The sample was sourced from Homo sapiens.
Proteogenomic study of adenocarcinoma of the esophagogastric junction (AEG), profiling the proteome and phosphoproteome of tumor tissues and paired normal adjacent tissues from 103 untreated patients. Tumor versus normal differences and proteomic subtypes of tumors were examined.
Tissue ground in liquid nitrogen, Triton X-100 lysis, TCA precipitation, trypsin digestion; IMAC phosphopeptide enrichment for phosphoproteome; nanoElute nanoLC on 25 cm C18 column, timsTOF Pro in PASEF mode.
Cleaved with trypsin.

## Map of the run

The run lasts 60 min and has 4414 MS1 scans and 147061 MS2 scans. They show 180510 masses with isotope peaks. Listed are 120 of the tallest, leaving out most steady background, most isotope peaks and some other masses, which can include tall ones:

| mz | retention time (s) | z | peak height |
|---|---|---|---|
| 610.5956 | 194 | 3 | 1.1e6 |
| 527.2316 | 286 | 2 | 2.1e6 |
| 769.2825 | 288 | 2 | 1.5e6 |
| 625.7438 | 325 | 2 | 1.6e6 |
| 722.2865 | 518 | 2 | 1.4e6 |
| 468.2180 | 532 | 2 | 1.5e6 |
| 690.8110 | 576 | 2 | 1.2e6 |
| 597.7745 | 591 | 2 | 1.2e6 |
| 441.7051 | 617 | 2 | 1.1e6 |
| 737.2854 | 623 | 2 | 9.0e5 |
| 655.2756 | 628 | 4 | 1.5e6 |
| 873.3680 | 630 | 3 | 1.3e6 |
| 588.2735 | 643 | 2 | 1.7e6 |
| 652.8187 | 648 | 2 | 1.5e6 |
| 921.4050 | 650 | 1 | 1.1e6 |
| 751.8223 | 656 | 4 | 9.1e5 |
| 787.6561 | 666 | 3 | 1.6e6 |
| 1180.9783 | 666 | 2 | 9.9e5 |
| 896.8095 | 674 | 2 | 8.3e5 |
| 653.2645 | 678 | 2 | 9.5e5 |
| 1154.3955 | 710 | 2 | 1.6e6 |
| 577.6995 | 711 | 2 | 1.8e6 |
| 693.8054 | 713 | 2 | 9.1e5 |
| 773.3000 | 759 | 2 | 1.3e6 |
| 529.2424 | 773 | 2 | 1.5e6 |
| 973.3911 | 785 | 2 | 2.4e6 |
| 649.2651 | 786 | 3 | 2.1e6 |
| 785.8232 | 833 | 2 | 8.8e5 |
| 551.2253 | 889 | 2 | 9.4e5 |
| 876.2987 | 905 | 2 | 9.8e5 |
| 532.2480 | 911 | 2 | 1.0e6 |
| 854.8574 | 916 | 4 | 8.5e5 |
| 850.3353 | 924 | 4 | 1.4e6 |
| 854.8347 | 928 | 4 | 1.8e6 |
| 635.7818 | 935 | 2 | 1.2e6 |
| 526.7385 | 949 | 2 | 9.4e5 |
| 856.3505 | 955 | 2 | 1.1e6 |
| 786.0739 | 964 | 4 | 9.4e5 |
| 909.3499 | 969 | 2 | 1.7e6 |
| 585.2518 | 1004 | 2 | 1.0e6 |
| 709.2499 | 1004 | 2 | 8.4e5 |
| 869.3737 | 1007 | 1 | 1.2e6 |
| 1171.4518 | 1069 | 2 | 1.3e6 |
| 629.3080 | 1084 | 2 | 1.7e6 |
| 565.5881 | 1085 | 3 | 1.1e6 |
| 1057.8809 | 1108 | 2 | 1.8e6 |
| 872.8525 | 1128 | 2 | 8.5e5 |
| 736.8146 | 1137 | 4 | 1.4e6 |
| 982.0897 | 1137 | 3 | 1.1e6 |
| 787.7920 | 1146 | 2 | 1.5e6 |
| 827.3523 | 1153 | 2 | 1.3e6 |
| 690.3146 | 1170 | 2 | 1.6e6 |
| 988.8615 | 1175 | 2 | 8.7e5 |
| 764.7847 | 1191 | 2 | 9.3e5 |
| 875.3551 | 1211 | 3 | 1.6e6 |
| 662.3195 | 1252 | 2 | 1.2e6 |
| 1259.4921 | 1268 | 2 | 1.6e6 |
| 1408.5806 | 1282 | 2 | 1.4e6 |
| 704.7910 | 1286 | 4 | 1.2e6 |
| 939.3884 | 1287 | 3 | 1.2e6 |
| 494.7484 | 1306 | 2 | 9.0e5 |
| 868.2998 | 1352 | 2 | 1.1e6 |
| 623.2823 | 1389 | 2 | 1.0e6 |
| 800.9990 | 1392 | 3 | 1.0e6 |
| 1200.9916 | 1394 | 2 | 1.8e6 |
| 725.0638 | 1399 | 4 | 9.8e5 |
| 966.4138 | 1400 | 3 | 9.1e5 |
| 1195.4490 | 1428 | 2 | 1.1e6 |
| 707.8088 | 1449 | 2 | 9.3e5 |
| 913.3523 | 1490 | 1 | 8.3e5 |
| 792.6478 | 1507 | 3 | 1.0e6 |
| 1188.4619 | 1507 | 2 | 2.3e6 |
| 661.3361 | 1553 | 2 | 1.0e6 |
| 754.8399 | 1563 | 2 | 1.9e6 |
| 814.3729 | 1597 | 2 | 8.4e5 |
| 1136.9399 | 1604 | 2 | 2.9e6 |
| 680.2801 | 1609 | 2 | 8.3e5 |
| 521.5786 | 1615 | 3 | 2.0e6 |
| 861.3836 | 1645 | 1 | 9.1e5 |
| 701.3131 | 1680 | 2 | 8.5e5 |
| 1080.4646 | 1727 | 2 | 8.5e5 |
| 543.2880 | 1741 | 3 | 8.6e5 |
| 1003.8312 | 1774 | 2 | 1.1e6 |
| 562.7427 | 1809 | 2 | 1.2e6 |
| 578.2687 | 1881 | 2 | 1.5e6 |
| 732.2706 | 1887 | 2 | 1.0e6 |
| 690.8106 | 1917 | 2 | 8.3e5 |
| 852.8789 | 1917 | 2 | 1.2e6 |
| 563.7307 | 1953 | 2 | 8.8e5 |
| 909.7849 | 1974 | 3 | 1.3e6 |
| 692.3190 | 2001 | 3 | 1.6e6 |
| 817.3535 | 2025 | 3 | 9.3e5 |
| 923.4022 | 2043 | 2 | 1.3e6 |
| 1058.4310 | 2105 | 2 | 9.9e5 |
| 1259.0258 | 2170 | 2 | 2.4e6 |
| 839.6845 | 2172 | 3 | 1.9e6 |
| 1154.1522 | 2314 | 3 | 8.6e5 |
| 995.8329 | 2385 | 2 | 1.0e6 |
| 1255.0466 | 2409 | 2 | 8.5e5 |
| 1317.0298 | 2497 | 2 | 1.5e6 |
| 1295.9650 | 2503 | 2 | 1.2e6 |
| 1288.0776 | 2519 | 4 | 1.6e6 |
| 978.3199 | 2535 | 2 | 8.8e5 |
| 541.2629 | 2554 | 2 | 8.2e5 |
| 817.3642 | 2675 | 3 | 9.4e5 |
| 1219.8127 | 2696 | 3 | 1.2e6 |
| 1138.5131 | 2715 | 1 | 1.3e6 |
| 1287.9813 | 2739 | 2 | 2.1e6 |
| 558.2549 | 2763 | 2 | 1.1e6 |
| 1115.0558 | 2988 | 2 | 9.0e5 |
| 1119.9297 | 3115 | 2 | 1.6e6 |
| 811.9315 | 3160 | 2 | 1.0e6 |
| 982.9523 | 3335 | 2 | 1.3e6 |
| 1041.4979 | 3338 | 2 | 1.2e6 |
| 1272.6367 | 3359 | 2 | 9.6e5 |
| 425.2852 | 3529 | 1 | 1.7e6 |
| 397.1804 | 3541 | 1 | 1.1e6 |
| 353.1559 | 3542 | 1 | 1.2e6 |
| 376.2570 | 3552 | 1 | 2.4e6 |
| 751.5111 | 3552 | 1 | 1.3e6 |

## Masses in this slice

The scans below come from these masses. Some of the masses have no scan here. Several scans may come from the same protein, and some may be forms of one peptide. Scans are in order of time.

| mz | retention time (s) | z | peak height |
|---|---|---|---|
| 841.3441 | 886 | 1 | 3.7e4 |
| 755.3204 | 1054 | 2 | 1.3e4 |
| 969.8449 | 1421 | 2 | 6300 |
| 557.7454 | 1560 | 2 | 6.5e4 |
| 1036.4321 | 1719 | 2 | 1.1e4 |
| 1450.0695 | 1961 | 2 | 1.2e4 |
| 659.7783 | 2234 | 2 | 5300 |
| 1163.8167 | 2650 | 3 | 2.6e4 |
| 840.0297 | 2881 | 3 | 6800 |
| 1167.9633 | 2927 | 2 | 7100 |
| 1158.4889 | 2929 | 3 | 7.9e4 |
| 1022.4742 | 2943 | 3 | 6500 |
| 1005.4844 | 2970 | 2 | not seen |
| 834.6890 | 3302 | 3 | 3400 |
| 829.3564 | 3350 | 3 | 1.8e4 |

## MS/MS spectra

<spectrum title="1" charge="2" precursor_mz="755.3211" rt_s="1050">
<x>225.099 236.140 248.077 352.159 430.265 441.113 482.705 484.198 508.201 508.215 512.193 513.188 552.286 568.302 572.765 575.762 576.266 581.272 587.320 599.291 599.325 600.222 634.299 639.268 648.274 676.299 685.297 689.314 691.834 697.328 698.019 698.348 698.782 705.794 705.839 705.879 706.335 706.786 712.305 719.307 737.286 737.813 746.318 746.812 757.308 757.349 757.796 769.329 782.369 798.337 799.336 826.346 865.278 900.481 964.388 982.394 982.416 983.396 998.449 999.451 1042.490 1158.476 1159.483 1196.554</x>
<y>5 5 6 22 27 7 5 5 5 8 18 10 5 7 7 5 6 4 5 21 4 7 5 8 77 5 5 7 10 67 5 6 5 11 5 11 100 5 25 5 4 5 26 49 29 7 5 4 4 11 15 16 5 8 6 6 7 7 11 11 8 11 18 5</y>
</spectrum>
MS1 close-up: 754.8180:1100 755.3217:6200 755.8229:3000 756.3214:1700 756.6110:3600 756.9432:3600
Proposed sequence: VDHC(cam)SLNSS(ph)PVSK (80%); or VDHC(cam)SLNS(ph)SPVSK (15%)
The site of the modification is ambiguous.
Source protein: Isoform 4 of CUGBP Elav-like family member 1 (CELF1, Q92879-4)
Ion assignments, taking the likeliest candidate: 430.265 y4 | 798.337 y7 +NSS(ph) | 998.449 y9 +SL | 1158.476 y10 +C(cam) | 648.274 y11 2+ +H | 705.794 y12 2+ +D | 352.159 b3 +VDH | 512.193 b4 +C(cam) | 712.305 b6 +SL | 826.346 b7 +N | 900.481 y9-H3PO4 | 599.291 y11-H3PO4 2+ | 639.268 y11-H2O 2+ | 982.394 b9-H3PO4 | 484.198 a4 | 706.335 p-H3PO4 2+ | 746.318 p-H2O 2+ | 746.812 p-NH3 2+ | 983.396 b9-H3PO4 M+1 | 999.451 y9 M+1

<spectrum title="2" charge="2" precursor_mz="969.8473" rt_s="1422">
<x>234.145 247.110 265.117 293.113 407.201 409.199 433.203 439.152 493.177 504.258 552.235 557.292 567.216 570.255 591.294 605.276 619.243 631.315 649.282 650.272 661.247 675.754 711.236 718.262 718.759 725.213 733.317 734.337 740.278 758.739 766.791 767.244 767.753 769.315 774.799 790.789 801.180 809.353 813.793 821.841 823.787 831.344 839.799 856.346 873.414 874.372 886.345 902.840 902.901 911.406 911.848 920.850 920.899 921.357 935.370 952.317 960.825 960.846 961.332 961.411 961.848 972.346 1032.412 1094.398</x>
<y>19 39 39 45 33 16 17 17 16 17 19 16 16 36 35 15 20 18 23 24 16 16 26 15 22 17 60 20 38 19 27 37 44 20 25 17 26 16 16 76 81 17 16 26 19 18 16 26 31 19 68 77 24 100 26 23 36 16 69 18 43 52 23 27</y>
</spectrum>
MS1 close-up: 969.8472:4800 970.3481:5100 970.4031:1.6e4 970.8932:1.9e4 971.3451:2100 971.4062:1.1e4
Proposed sequence: EYINEC(cam)DS(ph)DYHEER (99%)
Source protein: Ubiquitin carboxyl-terminal hydrolase 9X (USP9X, Q93008)
Ion assignments: 433.203 y3 +EER | 570.255 y4 +H | 733.317 y5 +Y | 767.244 y11 2+ | 823.787 y12 2+ +I | 293.113 b2 +EY | 649.282 b5 +INE | 1032.412 y8-H3PO4 | 661.247 y10-H3PO4 2+ | 718.262 y11-H3PO4 2+ | 758.739 y11-NH3 2+ | 774.799 y12-H3PO4 2+ | 856.346 y13-H3PO4 2+ | 265.117 a2 | 920.850 p-H3PO4 2+ | 960.846 p-H2O 2+ | 961.332 p-NH3 2+ | 718.759 y11-H3PO4 2+ M+1 | 921.357 p-H3PO4 2+ M+1

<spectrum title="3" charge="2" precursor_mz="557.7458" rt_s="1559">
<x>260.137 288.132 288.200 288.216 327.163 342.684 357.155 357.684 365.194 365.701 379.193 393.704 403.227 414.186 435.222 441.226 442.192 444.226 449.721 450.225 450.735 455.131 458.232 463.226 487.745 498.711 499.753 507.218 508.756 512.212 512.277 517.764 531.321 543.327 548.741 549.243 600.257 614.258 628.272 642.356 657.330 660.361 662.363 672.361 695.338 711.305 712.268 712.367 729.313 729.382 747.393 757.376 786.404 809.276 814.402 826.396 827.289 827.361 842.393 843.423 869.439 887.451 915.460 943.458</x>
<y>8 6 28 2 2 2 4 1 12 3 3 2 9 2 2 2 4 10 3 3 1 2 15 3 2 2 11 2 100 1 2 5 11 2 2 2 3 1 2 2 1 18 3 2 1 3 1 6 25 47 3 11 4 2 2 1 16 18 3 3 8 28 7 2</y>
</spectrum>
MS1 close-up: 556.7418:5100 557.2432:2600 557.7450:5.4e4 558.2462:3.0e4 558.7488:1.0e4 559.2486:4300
Proposed sequence: TWS(ph)EKDLR (99%)
Source protein: Isoform 4 of CUGBP Elav-like family member 1 (CELF1, Q92879-4) (or a close relative)
Ion assignments: 288.200 y2 +LR | 403.227 y3 +D | 531.321 y4 +K | 660.361 y5 +E | 827.361 y6 +S(ph) | 414.186 y6 2+ | 507.218 y7 2+ +W | 288.132 b2 +TW | 455.131 b3 +S(ph) | 712.268 b5 +EK | 827.289 b6 +D | 642.356 y5-H2O | 729.382 y6-H3PO4 | 365.194 y6-H3PO4 2+ | 915.460 y7-H3PO4 | 458.232 y7-H3PO4 2+ | 498.711 y7-NH3 2+ | 357.155 b3-H3PO4 | 729.313 b6-H3PO4 | 809.276 b6-H2O | 842.393 b7-H3PO4 | 260.137 a2 | 508.756 p-H3PO4 2+ | 548.741 p-H2O 2+ | 549.243 p-H2O 2+ M+1

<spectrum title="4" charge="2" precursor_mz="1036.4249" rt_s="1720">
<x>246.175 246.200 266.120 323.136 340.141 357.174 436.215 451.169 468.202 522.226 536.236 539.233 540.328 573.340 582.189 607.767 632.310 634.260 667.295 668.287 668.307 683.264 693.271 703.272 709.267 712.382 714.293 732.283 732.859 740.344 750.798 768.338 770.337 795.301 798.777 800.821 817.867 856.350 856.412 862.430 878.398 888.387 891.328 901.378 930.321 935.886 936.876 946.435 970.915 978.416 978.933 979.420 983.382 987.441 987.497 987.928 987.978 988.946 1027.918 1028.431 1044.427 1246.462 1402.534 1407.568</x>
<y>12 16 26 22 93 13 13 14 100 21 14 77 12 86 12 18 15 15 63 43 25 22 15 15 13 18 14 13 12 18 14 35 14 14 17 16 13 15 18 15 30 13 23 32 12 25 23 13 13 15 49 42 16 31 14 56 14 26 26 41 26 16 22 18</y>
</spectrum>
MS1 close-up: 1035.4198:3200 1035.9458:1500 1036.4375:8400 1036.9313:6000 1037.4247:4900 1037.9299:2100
Proposed sequence: AMHQAQTMEGC(cam)SS(ph)PMVVK (85%); or AMHQAQTMEGC(cam)S(ph)SPMVVK (15%)
The site of the modification is ambiguous.
Source protein: Isoform 4 of CUGBP Elav-like family member 1 (CELF1, Q92879-4) (or a close relative)
Ion assignments, taking the likeliest candidate: 246.175 y2 +VK | 573.340 y5 +PMV | 740.344 y6 +S(ph) | 1044.427 y9 +GC(cam)S | 703.272 y12 2+ +TME | 340.141 b3 +AMH | 468.202 b4 +Q | 539.233 b5 +A | 667.295 b6 +Q | 768.338 b7 +T | 1028.431 b9 +ME | 798.777 b14 2+ | 946.435 y9-H3PO4 | 817.867 y15-H3PO4 2+ | 451.169 b4-NH3 | 987.441 p-H3PO4 2+ | 1027.918 p-NH3 2+

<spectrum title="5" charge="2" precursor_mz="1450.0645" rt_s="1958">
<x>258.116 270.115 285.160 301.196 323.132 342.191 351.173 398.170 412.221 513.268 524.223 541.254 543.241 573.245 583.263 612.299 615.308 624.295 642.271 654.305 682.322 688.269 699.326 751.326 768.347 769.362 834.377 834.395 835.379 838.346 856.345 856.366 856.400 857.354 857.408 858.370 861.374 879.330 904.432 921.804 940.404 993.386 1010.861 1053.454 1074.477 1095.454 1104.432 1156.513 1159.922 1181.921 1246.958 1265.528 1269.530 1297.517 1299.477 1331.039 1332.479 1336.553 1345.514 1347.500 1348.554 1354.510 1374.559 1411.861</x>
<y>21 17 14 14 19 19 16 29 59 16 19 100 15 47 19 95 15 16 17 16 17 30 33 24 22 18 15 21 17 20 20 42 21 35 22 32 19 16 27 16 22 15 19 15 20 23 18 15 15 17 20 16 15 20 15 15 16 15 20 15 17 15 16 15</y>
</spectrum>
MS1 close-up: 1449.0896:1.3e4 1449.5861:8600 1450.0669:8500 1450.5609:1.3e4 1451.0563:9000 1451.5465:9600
Proposed sequence: no reliable match

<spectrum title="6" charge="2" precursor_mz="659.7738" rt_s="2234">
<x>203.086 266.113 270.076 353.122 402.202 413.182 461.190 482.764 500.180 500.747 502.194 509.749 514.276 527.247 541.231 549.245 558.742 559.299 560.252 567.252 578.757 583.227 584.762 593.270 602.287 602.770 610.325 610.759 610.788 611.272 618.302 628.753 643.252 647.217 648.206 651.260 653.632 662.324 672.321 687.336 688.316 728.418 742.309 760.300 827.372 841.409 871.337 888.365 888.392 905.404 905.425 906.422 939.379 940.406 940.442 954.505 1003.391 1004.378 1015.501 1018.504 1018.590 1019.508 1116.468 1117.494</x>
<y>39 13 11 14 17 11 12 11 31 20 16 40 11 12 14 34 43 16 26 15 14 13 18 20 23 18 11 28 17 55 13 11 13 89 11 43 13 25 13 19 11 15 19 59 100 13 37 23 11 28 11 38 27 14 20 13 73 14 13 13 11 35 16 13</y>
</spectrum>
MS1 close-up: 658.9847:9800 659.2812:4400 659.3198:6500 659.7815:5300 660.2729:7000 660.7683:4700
Proposed sequence: AMLDQLM(ox)GTS(ph)R (80%); or AMLDQLM(ox)GT(ph)SR (20%)
The site of the modification is ambiguous.
Source protein: Putative RNA-binding protein Luc7-like 2 (LUC7L2, Q9Y383)
Ion assignments, taking the likeliest candidate: 500.180 y4 | 647.217 y5 +M(ox) | 760.300 y6 +L | 888.365 y7 +Q | 1003.391 y8 +D | 502.194 y8 2+ | 1116.468 y9 +L | 558.742 y9 2+ | 203.086 b2 +AM | 672.321 b6 | 402.202 y4-H3PO4 | 549.245 y5-H3PO4 | 662.324 y6-H3PO4 | 742.309 y6-H2O | 871.337 y7-NH3 | 905.425 y8-H3PO4 | 1018.504 y9-H3PO4 | 509.749 y9-H3PO4 2+ | 413.182 b4-H2O | 541.231 b5-H2O | 610.788 p-H3PO4 2+ | 651.260 p-NH3 2+

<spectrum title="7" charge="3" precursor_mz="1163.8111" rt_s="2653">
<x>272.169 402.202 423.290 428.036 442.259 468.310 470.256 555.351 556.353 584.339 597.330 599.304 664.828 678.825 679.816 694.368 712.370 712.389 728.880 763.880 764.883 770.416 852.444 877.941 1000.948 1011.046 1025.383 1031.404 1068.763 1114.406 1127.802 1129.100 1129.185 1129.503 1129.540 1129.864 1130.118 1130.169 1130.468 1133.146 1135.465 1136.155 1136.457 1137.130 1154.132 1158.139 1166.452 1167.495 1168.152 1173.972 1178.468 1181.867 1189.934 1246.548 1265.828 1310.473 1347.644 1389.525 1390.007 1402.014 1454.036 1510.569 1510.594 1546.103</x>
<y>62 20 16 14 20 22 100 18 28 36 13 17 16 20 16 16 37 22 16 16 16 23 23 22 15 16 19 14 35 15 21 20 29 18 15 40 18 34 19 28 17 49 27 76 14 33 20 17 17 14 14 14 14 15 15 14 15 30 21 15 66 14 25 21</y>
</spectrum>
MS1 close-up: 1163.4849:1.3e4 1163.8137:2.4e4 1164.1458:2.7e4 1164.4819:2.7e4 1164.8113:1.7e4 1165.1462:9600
Proposed sequence: N(deam)GILAIEGTGSDVDDDM(ox)SGDEKQDNES(ph)NVDPR (60%)
Source protein: Ubiquitin carboxyl-terminal hydrolase 9X (USP9X, Q93008), if the peptide is right
Ion assignments: 272.169 y2 +PR | 1510.594 y12 | 1310.473 y23 2+ | 1389.525 y25 2+ +GT | 1454.036 y26 2+ +E | 1546.103 y28 2+ +AI | 1068.763 y29 3+ +L | 470.256 b5 | 712.389 b7 +IE | 1129.540 b12 | 694.368 b7-H2O | 852.444 b9-H2O | 1158.139 p-NH3 3+

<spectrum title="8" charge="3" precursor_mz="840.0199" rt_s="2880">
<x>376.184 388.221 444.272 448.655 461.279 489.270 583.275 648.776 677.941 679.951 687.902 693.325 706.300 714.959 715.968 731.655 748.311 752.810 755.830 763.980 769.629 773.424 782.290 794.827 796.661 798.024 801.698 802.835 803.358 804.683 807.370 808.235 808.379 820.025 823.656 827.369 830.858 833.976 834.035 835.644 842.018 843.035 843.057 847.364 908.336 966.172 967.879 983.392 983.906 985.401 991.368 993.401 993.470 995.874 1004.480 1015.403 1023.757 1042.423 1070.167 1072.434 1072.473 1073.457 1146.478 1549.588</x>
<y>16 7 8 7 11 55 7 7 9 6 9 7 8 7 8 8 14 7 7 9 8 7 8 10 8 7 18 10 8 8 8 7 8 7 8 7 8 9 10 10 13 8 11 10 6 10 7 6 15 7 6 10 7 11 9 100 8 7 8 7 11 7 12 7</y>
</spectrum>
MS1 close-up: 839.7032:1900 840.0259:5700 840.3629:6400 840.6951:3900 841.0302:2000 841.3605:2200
Proposed sequence: LDFLPEM(ox)M(ox)VDHC(cam)SLNSS(ph)PVSK (30%); or LDFLPEM(ox)M(ox)VDHC(cam)SLNS(ph)SPVSK (15%); or LDFLPEM(ox)M(ox)VDHC(cam)S(ph)LNSSPVSK (10%)
The site of the modification is ambiguous.
Source protein: Isoform 4 of CUGBP Elav-like family member 1 (CELF1, Q92879-4), if the peptide is right
Ion assignments, taking the likeliest candidate: 1015.403 y17 2+ | 376.184 b3 +LDF | 489.270 b4 +L | 461.279 a4 | 807.370 p-H3PO4 3+ | 834.035 p-H2O 3+

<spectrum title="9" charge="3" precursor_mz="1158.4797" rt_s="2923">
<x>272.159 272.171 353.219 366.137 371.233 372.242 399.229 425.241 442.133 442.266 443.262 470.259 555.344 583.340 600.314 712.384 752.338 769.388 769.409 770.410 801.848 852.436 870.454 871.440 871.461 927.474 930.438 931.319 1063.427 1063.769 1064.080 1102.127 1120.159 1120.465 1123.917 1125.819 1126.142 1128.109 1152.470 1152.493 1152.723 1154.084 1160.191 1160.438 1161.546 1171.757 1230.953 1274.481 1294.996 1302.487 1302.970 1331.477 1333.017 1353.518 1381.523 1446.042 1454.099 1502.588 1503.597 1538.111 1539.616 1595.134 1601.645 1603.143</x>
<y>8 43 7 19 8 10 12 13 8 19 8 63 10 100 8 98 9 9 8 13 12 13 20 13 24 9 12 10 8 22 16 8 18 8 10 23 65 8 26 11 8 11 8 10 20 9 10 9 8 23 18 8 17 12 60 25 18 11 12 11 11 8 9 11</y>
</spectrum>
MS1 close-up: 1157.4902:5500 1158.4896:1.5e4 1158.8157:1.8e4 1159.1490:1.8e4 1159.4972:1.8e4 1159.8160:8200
Proposed sequence: N(deam)GILAIEGTGS(ph)DVDDDMSGDEKQDNESNVDPR (90%)
Source protein: Ubiquitin carboxyl-terminal hydrolase 9X (USP9X, Q93008)
Ion assignments: 272.171 y2 +PR | 600.314 y5 +NVD | 930.438 y8 +NES | 801.848 y14 2+ | 1302.487 y23 2+ | 1381.523 y25 2+ +GT | 1446.042 y26 2+ +E | 1502.588 y27 2+ +I | 1538.111 y28 2+ +A | 1063.427 y29 3+ +L | 399.229 b4 | 470.259 b5 +A | 583.340 b6 +I | 712.384 b7 +E | 769.409 b8 +G | 870.454 b9 +T | 927.474 b10 +G | 1601.645 b30 2+ | 852.436 b9-H2O | 442.266 a5 | 1125.819 p-H3PO4 3+ | 1152.470 p-H2O 3+ | 1063.769 y29 3+ M+1

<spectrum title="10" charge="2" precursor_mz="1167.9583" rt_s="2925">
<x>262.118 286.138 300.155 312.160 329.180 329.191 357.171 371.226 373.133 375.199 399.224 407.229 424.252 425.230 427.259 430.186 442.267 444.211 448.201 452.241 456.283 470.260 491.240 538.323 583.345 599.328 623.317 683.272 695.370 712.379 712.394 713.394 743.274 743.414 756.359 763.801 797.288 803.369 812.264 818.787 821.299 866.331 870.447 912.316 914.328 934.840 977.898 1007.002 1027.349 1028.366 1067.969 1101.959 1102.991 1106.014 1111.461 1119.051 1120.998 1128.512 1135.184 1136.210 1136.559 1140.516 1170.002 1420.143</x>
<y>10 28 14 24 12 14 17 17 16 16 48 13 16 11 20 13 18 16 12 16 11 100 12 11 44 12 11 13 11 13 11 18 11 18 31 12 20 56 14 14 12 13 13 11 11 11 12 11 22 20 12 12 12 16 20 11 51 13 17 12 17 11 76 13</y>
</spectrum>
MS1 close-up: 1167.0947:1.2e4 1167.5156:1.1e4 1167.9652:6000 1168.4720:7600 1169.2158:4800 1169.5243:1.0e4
Compared with scan 9, the neutral mass is about 1138.52 Da lighter. Recurring here: that scan's b4, b5, b6 and b7. Moved by the same mass, divided by the ion's charge: scan 9's y25 2+ to 812.264 (y15 2+ here).
Proposed sequence: N(deam)GILAIEGT(ph)GSDVDDDM(ox)SGDEK (65%)
Source protein: Ubiquitin carboxyl-terminal hydrolase 9X (USP9X, Q93008), if the peptide is right
Ion assignments: 448.201 y4 | 797.288 y7 +DM(ox)S | 912.316 y8 +D | 1027.349 y9 +D | 812.264 y15 2+ | 286.138 b3 +N(deam)GI | 399.224 b4 +L | 470.260 b5 +A | 583.345 b6 +I | 712.394 b7 +E | 430.186 y4-H2O | 695.370 b7-NH3 | 371.226 a4 | 442.267 a5 | 300.155 internal IEG

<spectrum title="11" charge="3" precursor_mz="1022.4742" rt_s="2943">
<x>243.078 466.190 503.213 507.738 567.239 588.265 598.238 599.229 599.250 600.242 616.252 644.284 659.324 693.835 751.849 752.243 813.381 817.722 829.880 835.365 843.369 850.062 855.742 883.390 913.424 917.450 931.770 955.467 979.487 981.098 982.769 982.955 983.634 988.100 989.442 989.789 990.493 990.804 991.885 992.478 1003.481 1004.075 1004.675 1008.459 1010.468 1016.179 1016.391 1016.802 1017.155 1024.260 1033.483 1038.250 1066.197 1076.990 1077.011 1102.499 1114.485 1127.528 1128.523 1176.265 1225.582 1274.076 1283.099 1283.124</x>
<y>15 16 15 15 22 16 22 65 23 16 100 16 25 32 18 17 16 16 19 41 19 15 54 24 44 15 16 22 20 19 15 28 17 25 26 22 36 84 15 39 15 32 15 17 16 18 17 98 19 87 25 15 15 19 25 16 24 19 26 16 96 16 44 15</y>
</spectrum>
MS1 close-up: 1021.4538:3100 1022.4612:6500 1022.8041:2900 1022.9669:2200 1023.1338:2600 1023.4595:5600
Proposed sequence: GTDDLNPVTSTPAKPSSPPPEFSFNT(ph)PGK (30%); or GTDDLNPVTSTPAKPSS(ph)PPPEFSFNTPGK (30%); or GTDDLNPVTSTPAKPSSPPPEFS(ph)FNTPGK (25%)
The site of the modification is ambiguous.
Source protein: Zinc transporter 6 (SLC30A6, Q6NXT4)
Ion assignments, taking the likeliest candidate: 982.955 y18 2+ | 1033.483 y19 2+ +T | 1077.011 y20 2+ +S | 1127.528 y21 2+ +T | 1225.582 y23 2+ +PV | 616.252 b6 | 913.424 b9 +PVT | 1008.459 y9-H3PO4 | 693.835 y13-H3PO4 2+ | 1274.076 y24-NH3 2+ | 598.238 b6-H2O | 599.229 b6-NH3 | 588.265 a6 | 1016.802 p-NH3 3+

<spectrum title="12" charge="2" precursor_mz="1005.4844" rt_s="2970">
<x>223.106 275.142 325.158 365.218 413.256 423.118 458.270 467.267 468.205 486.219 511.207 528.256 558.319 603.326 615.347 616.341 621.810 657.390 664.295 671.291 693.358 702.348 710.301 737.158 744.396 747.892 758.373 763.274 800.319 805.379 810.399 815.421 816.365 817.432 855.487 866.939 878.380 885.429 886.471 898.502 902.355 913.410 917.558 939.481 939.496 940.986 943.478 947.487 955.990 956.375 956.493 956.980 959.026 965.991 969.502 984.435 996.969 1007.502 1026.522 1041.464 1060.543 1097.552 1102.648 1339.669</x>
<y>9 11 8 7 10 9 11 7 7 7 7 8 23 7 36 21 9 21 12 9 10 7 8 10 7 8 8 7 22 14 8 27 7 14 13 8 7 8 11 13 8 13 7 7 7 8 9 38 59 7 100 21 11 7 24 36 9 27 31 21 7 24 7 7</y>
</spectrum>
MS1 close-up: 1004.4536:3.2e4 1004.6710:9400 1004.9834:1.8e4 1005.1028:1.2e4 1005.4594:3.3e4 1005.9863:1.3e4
Proposed sequence: KFS(ph)LDELAGPGAEGPSNLK (99%)
Source protein: E3 ubiquitin-protein ligase RNF8 (RNF8, O76064)
Ion assignments: 558.319 y5 | 615.347 y6 +G | 744.396 y7 +E | 815.421 y8 +A | 969.502 y10 +PG | 1026.522 y11 +G | 1097.552 y12 +A | 1339.669 y14 +EL | 671.291 b5 | 800.319 b6 +E | 913.410 b7 +L | 984.435 b8 +A | 1041.464 b9 +G | 458.270 b4-H3PO4 | 702.348 b6-H3PO4 | 886.471 b8-H3PO4 | 943.478 b9-H3PO4 | 956.493 p-H3PO4 2+ | 996.969 p-NH3 2+

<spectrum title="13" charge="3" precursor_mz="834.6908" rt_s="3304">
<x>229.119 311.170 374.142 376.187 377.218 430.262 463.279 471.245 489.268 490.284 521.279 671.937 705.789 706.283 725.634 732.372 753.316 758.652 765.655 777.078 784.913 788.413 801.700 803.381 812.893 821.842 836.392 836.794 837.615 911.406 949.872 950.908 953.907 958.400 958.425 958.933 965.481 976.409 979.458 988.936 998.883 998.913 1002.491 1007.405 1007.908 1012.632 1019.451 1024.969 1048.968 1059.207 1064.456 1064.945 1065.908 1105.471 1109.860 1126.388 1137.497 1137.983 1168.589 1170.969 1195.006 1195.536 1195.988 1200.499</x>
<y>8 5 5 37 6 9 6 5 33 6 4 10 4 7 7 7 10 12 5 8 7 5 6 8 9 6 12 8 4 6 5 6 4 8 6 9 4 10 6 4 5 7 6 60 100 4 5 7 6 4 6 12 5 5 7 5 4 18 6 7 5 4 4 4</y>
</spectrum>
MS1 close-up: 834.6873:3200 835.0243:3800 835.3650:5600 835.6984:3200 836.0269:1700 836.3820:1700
Proposed sequence: LDFLPEM(ox)MVDHC(cam)SLNSS(ph)PVSK (45%); or LDFLPEMM(ox)VDHC(cam)SLNS(ph)SPVSK (20%); or LDFLPEM(ox)MVDHC(cam)SLNS(ph)SPVSK (15%); or LDFLPEM(ox)MVDHC(cam)S(ph)LNSSPVSK (10%)
The site of the modification is ambiguous.
Source protein: Isoform 4 of CUGBP Elav-like family member 1 (CELF1, Q92879-4)
Ion assignments, taking the likeliest candidate: 430.262 y4 | 911.406 y8 | 705.789 y12 2+ | 1007.405 y17 2+ | 1137.497 y19 2+ +FL | 1195.006 y20 2+ +D | 229.119 b2 +LD | 376.187 b3 +F | 489.268 b4 +L | 949.872 y16-H2O 2+ | 958.425 y17-H3PO4 2+ | 998.883 y17-NH3 2+ | 958.933 y17-H3PO4 2+ M+1 | 1007.908 y17 2+ M+1

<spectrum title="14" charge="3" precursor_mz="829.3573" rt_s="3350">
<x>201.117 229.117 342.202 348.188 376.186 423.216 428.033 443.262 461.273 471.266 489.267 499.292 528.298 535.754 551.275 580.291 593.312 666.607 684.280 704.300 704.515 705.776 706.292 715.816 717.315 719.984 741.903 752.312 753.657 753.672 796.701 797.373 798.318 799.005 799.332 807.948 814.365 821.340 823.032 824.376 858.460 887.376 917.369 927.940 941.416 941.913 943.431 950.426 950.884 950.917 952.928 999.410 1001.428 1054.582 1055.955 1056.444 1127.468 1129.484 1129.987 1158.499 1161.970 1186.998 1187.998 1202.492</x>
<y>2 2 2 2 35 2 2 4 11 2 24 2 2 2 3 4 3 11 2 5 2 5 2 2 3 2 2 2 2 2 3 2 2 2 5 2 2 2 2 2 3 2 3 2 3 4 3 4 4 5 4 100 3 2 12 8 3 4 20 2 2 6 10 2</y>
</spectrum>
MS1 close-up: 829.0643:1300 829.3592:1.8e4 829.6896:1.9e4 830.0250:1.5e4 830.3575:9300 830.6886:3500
Proposed sequence: LDFLPEMMVDHC(cam)SLNSS(ph)PVSK (55%); or LDFLPEMMVDHC(cam)SLNSSPVS(ph)K (25%); or LDFLPEMMVDHC(cam)SLNS(ph)SPVSK (5%)
The site of the modification is ambiguous.
Source protein: Isoform 4 of CUGBP Elav-like family member 1 (CELF1, Q92879-4)
Ion assignments, taking the likeliest candidate: 1158.499 y10 | 705.776 y12 2+ +DH | 950.884 y16 2+ | 999.410 y17 2+ +P | 1055.955 y18 2+ +L | 704.300 y18 3+ | 1129.484 y19 2+ +F | 1186.998 y20 2+ +D | 229.117 b2 +LD | 376.186 b3 +F | 489.267 b4 +L | 499.292 y5-H3PO4 | 950.426 y17-H3PO4 2+ | 471.266 b4-H2O | 1161.970 b20-NH3 2+ | 348.188 a3 | 461.273 a4 | 796.701 p-H3PO4 3+

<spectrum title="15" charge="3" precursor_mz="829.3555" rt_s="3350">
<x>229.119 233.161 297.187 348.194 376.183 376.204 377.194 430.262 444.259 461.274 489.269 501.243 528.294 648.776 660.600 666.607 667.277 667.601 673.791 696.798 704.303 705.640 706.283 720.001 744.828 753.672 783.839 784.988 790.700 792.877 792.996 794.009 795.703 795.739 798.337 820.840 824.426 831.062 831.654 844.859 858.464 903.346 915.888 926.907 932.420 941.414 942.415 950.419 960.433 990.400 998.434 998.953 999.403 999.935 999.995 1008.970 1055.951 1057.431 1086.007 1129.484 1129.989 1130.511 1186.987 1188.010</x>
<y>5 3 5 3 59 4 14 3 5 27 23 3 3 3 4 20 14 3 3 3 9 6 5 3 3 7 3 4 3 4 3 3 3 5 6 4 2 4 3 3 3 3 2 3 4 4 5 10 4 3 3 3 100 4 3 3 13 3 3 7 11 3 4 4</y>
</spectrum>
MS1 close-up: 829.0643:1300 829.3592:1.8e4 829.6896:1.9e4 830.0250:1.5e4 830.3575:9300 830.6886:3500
Proposed sequence: LDFLPEMMVDHC(cam)SLNSS(ph)PVSK (70%); or LDFLPEMMVDHC(cam)SLNS(ph)SPVSK (15%)
The site of the modification is ambiguous.
Source protein: Isoform 4 of CUGBP Elav-like family member 1 (CELF1, Q92879-4)
Ion assignments, taking the likeliest candidate: 430.262 y4 | 798.337 y7 +NSS(ph) | 820.840 y14 2+ | 999.403 y17 2+ +PEM | 1055.951 y18 2+ +L | 704.303 y18 3+ | 1129.484 y19 2+ +F | 1186.987 y20 2+ +D | 229.119 b2 +LD | 376.183 b3 +F | 489.269 b4 +L | 744.828 b12 2+ | 667.277 y6-NH3 | 696.798 y12-H2O 2+ | 950.419 y17-H3PO4 2+ | 990.400 y17-H2O 2+ | 348.194 a3 | 461.274 a4 | 1129.989 y19 2+ M+1

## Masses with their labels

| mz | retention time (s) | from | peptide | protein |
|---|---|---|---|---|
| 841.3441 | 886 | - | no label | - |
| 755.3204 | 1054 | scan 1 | VDHC(cam)SLNSS(ph)PVSK (site uncertain) | CELF1 |
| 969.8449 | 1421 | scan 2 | EYINEC(cam)DS(ph)DYHEER | USP9X |
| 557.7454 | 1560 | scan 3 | TWS(ph)EKDLR | CELF1 (or a close relative) |
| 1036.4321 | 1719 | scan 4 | AMHQAQTMEGC(cam)SS(ph)PMVVK (site uncertain) | CELF1 (or a close relative) |
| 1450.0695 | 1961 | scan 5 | no label | - |
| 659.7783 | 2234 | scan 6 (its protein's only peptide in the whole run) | AMLDQLM(ox)GTS(ph)R (site uncertain) | LUC7L2 (rests on one peptide) |
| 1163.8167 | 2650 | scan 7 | N(deam)GILAIEGTGSDVDDDM(ox)SGDEKQDNES(ph)NVDPR (uncertain) | USP9X, if the peptide is right |
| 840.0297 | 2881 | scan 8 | LDFLPEM(ox)M(ox)VDHC(cam)SLNSS(ph)PVSK (only a guess) | CELF1, if the peptide is right |
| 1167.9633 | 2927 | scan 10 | N(deam)GILAIEGT(ph)GSDVDDDM(ox)SGDEK (uncertain) | USP9X, if the peptide is right |
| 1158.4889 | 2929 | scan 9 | N(deam)GILAIEGTGS(ph)DVDDDMSGDEKQDNESNVDPR | USP9X |
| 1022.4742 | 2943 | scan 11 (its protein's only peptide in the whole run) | GTDDLNPVTSTPAKPSSPPPEFSFNT(ph)PGK (site uncertain) | SLC30A6 (rests on one peptide) |
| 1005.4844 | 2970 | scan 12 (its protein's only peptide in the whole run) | KFS(ph)LDELAGPGAEGPSNLK | RNF8 (rests on one peptide) |
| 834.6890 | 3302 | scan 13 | LDFLPEM(ox)MVDHC(cam)SLNSS(ph)PVSK (site uncertain) | CELF1 |
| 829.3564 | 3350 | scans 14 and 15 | LDFLPEMMVDHC(cam)SLNSS(ph)PVSK (site uncertain) | CELF1 |

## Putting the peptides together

- Scans 1, 3, 4, 13, 14 and 15: 4 peptides of Isoform 4 of CUGBP Elav-like family member 1 (CELF1, Q92879-4). These scans cover residues 6-26, 53-60 and 193-210 of its 512 residues. 2 of the peptides could also come from a close relative. Scan 8 may belong here too.
- Scans 2 and 9: 2 peptides of Ubiquitin carboxyl-terminal hydrolase 9X (USP9X, Q93008). These scans cover residues 859-872 and 1583-1614 of its 2554 residues. Scans 7 and 10 may belong here too.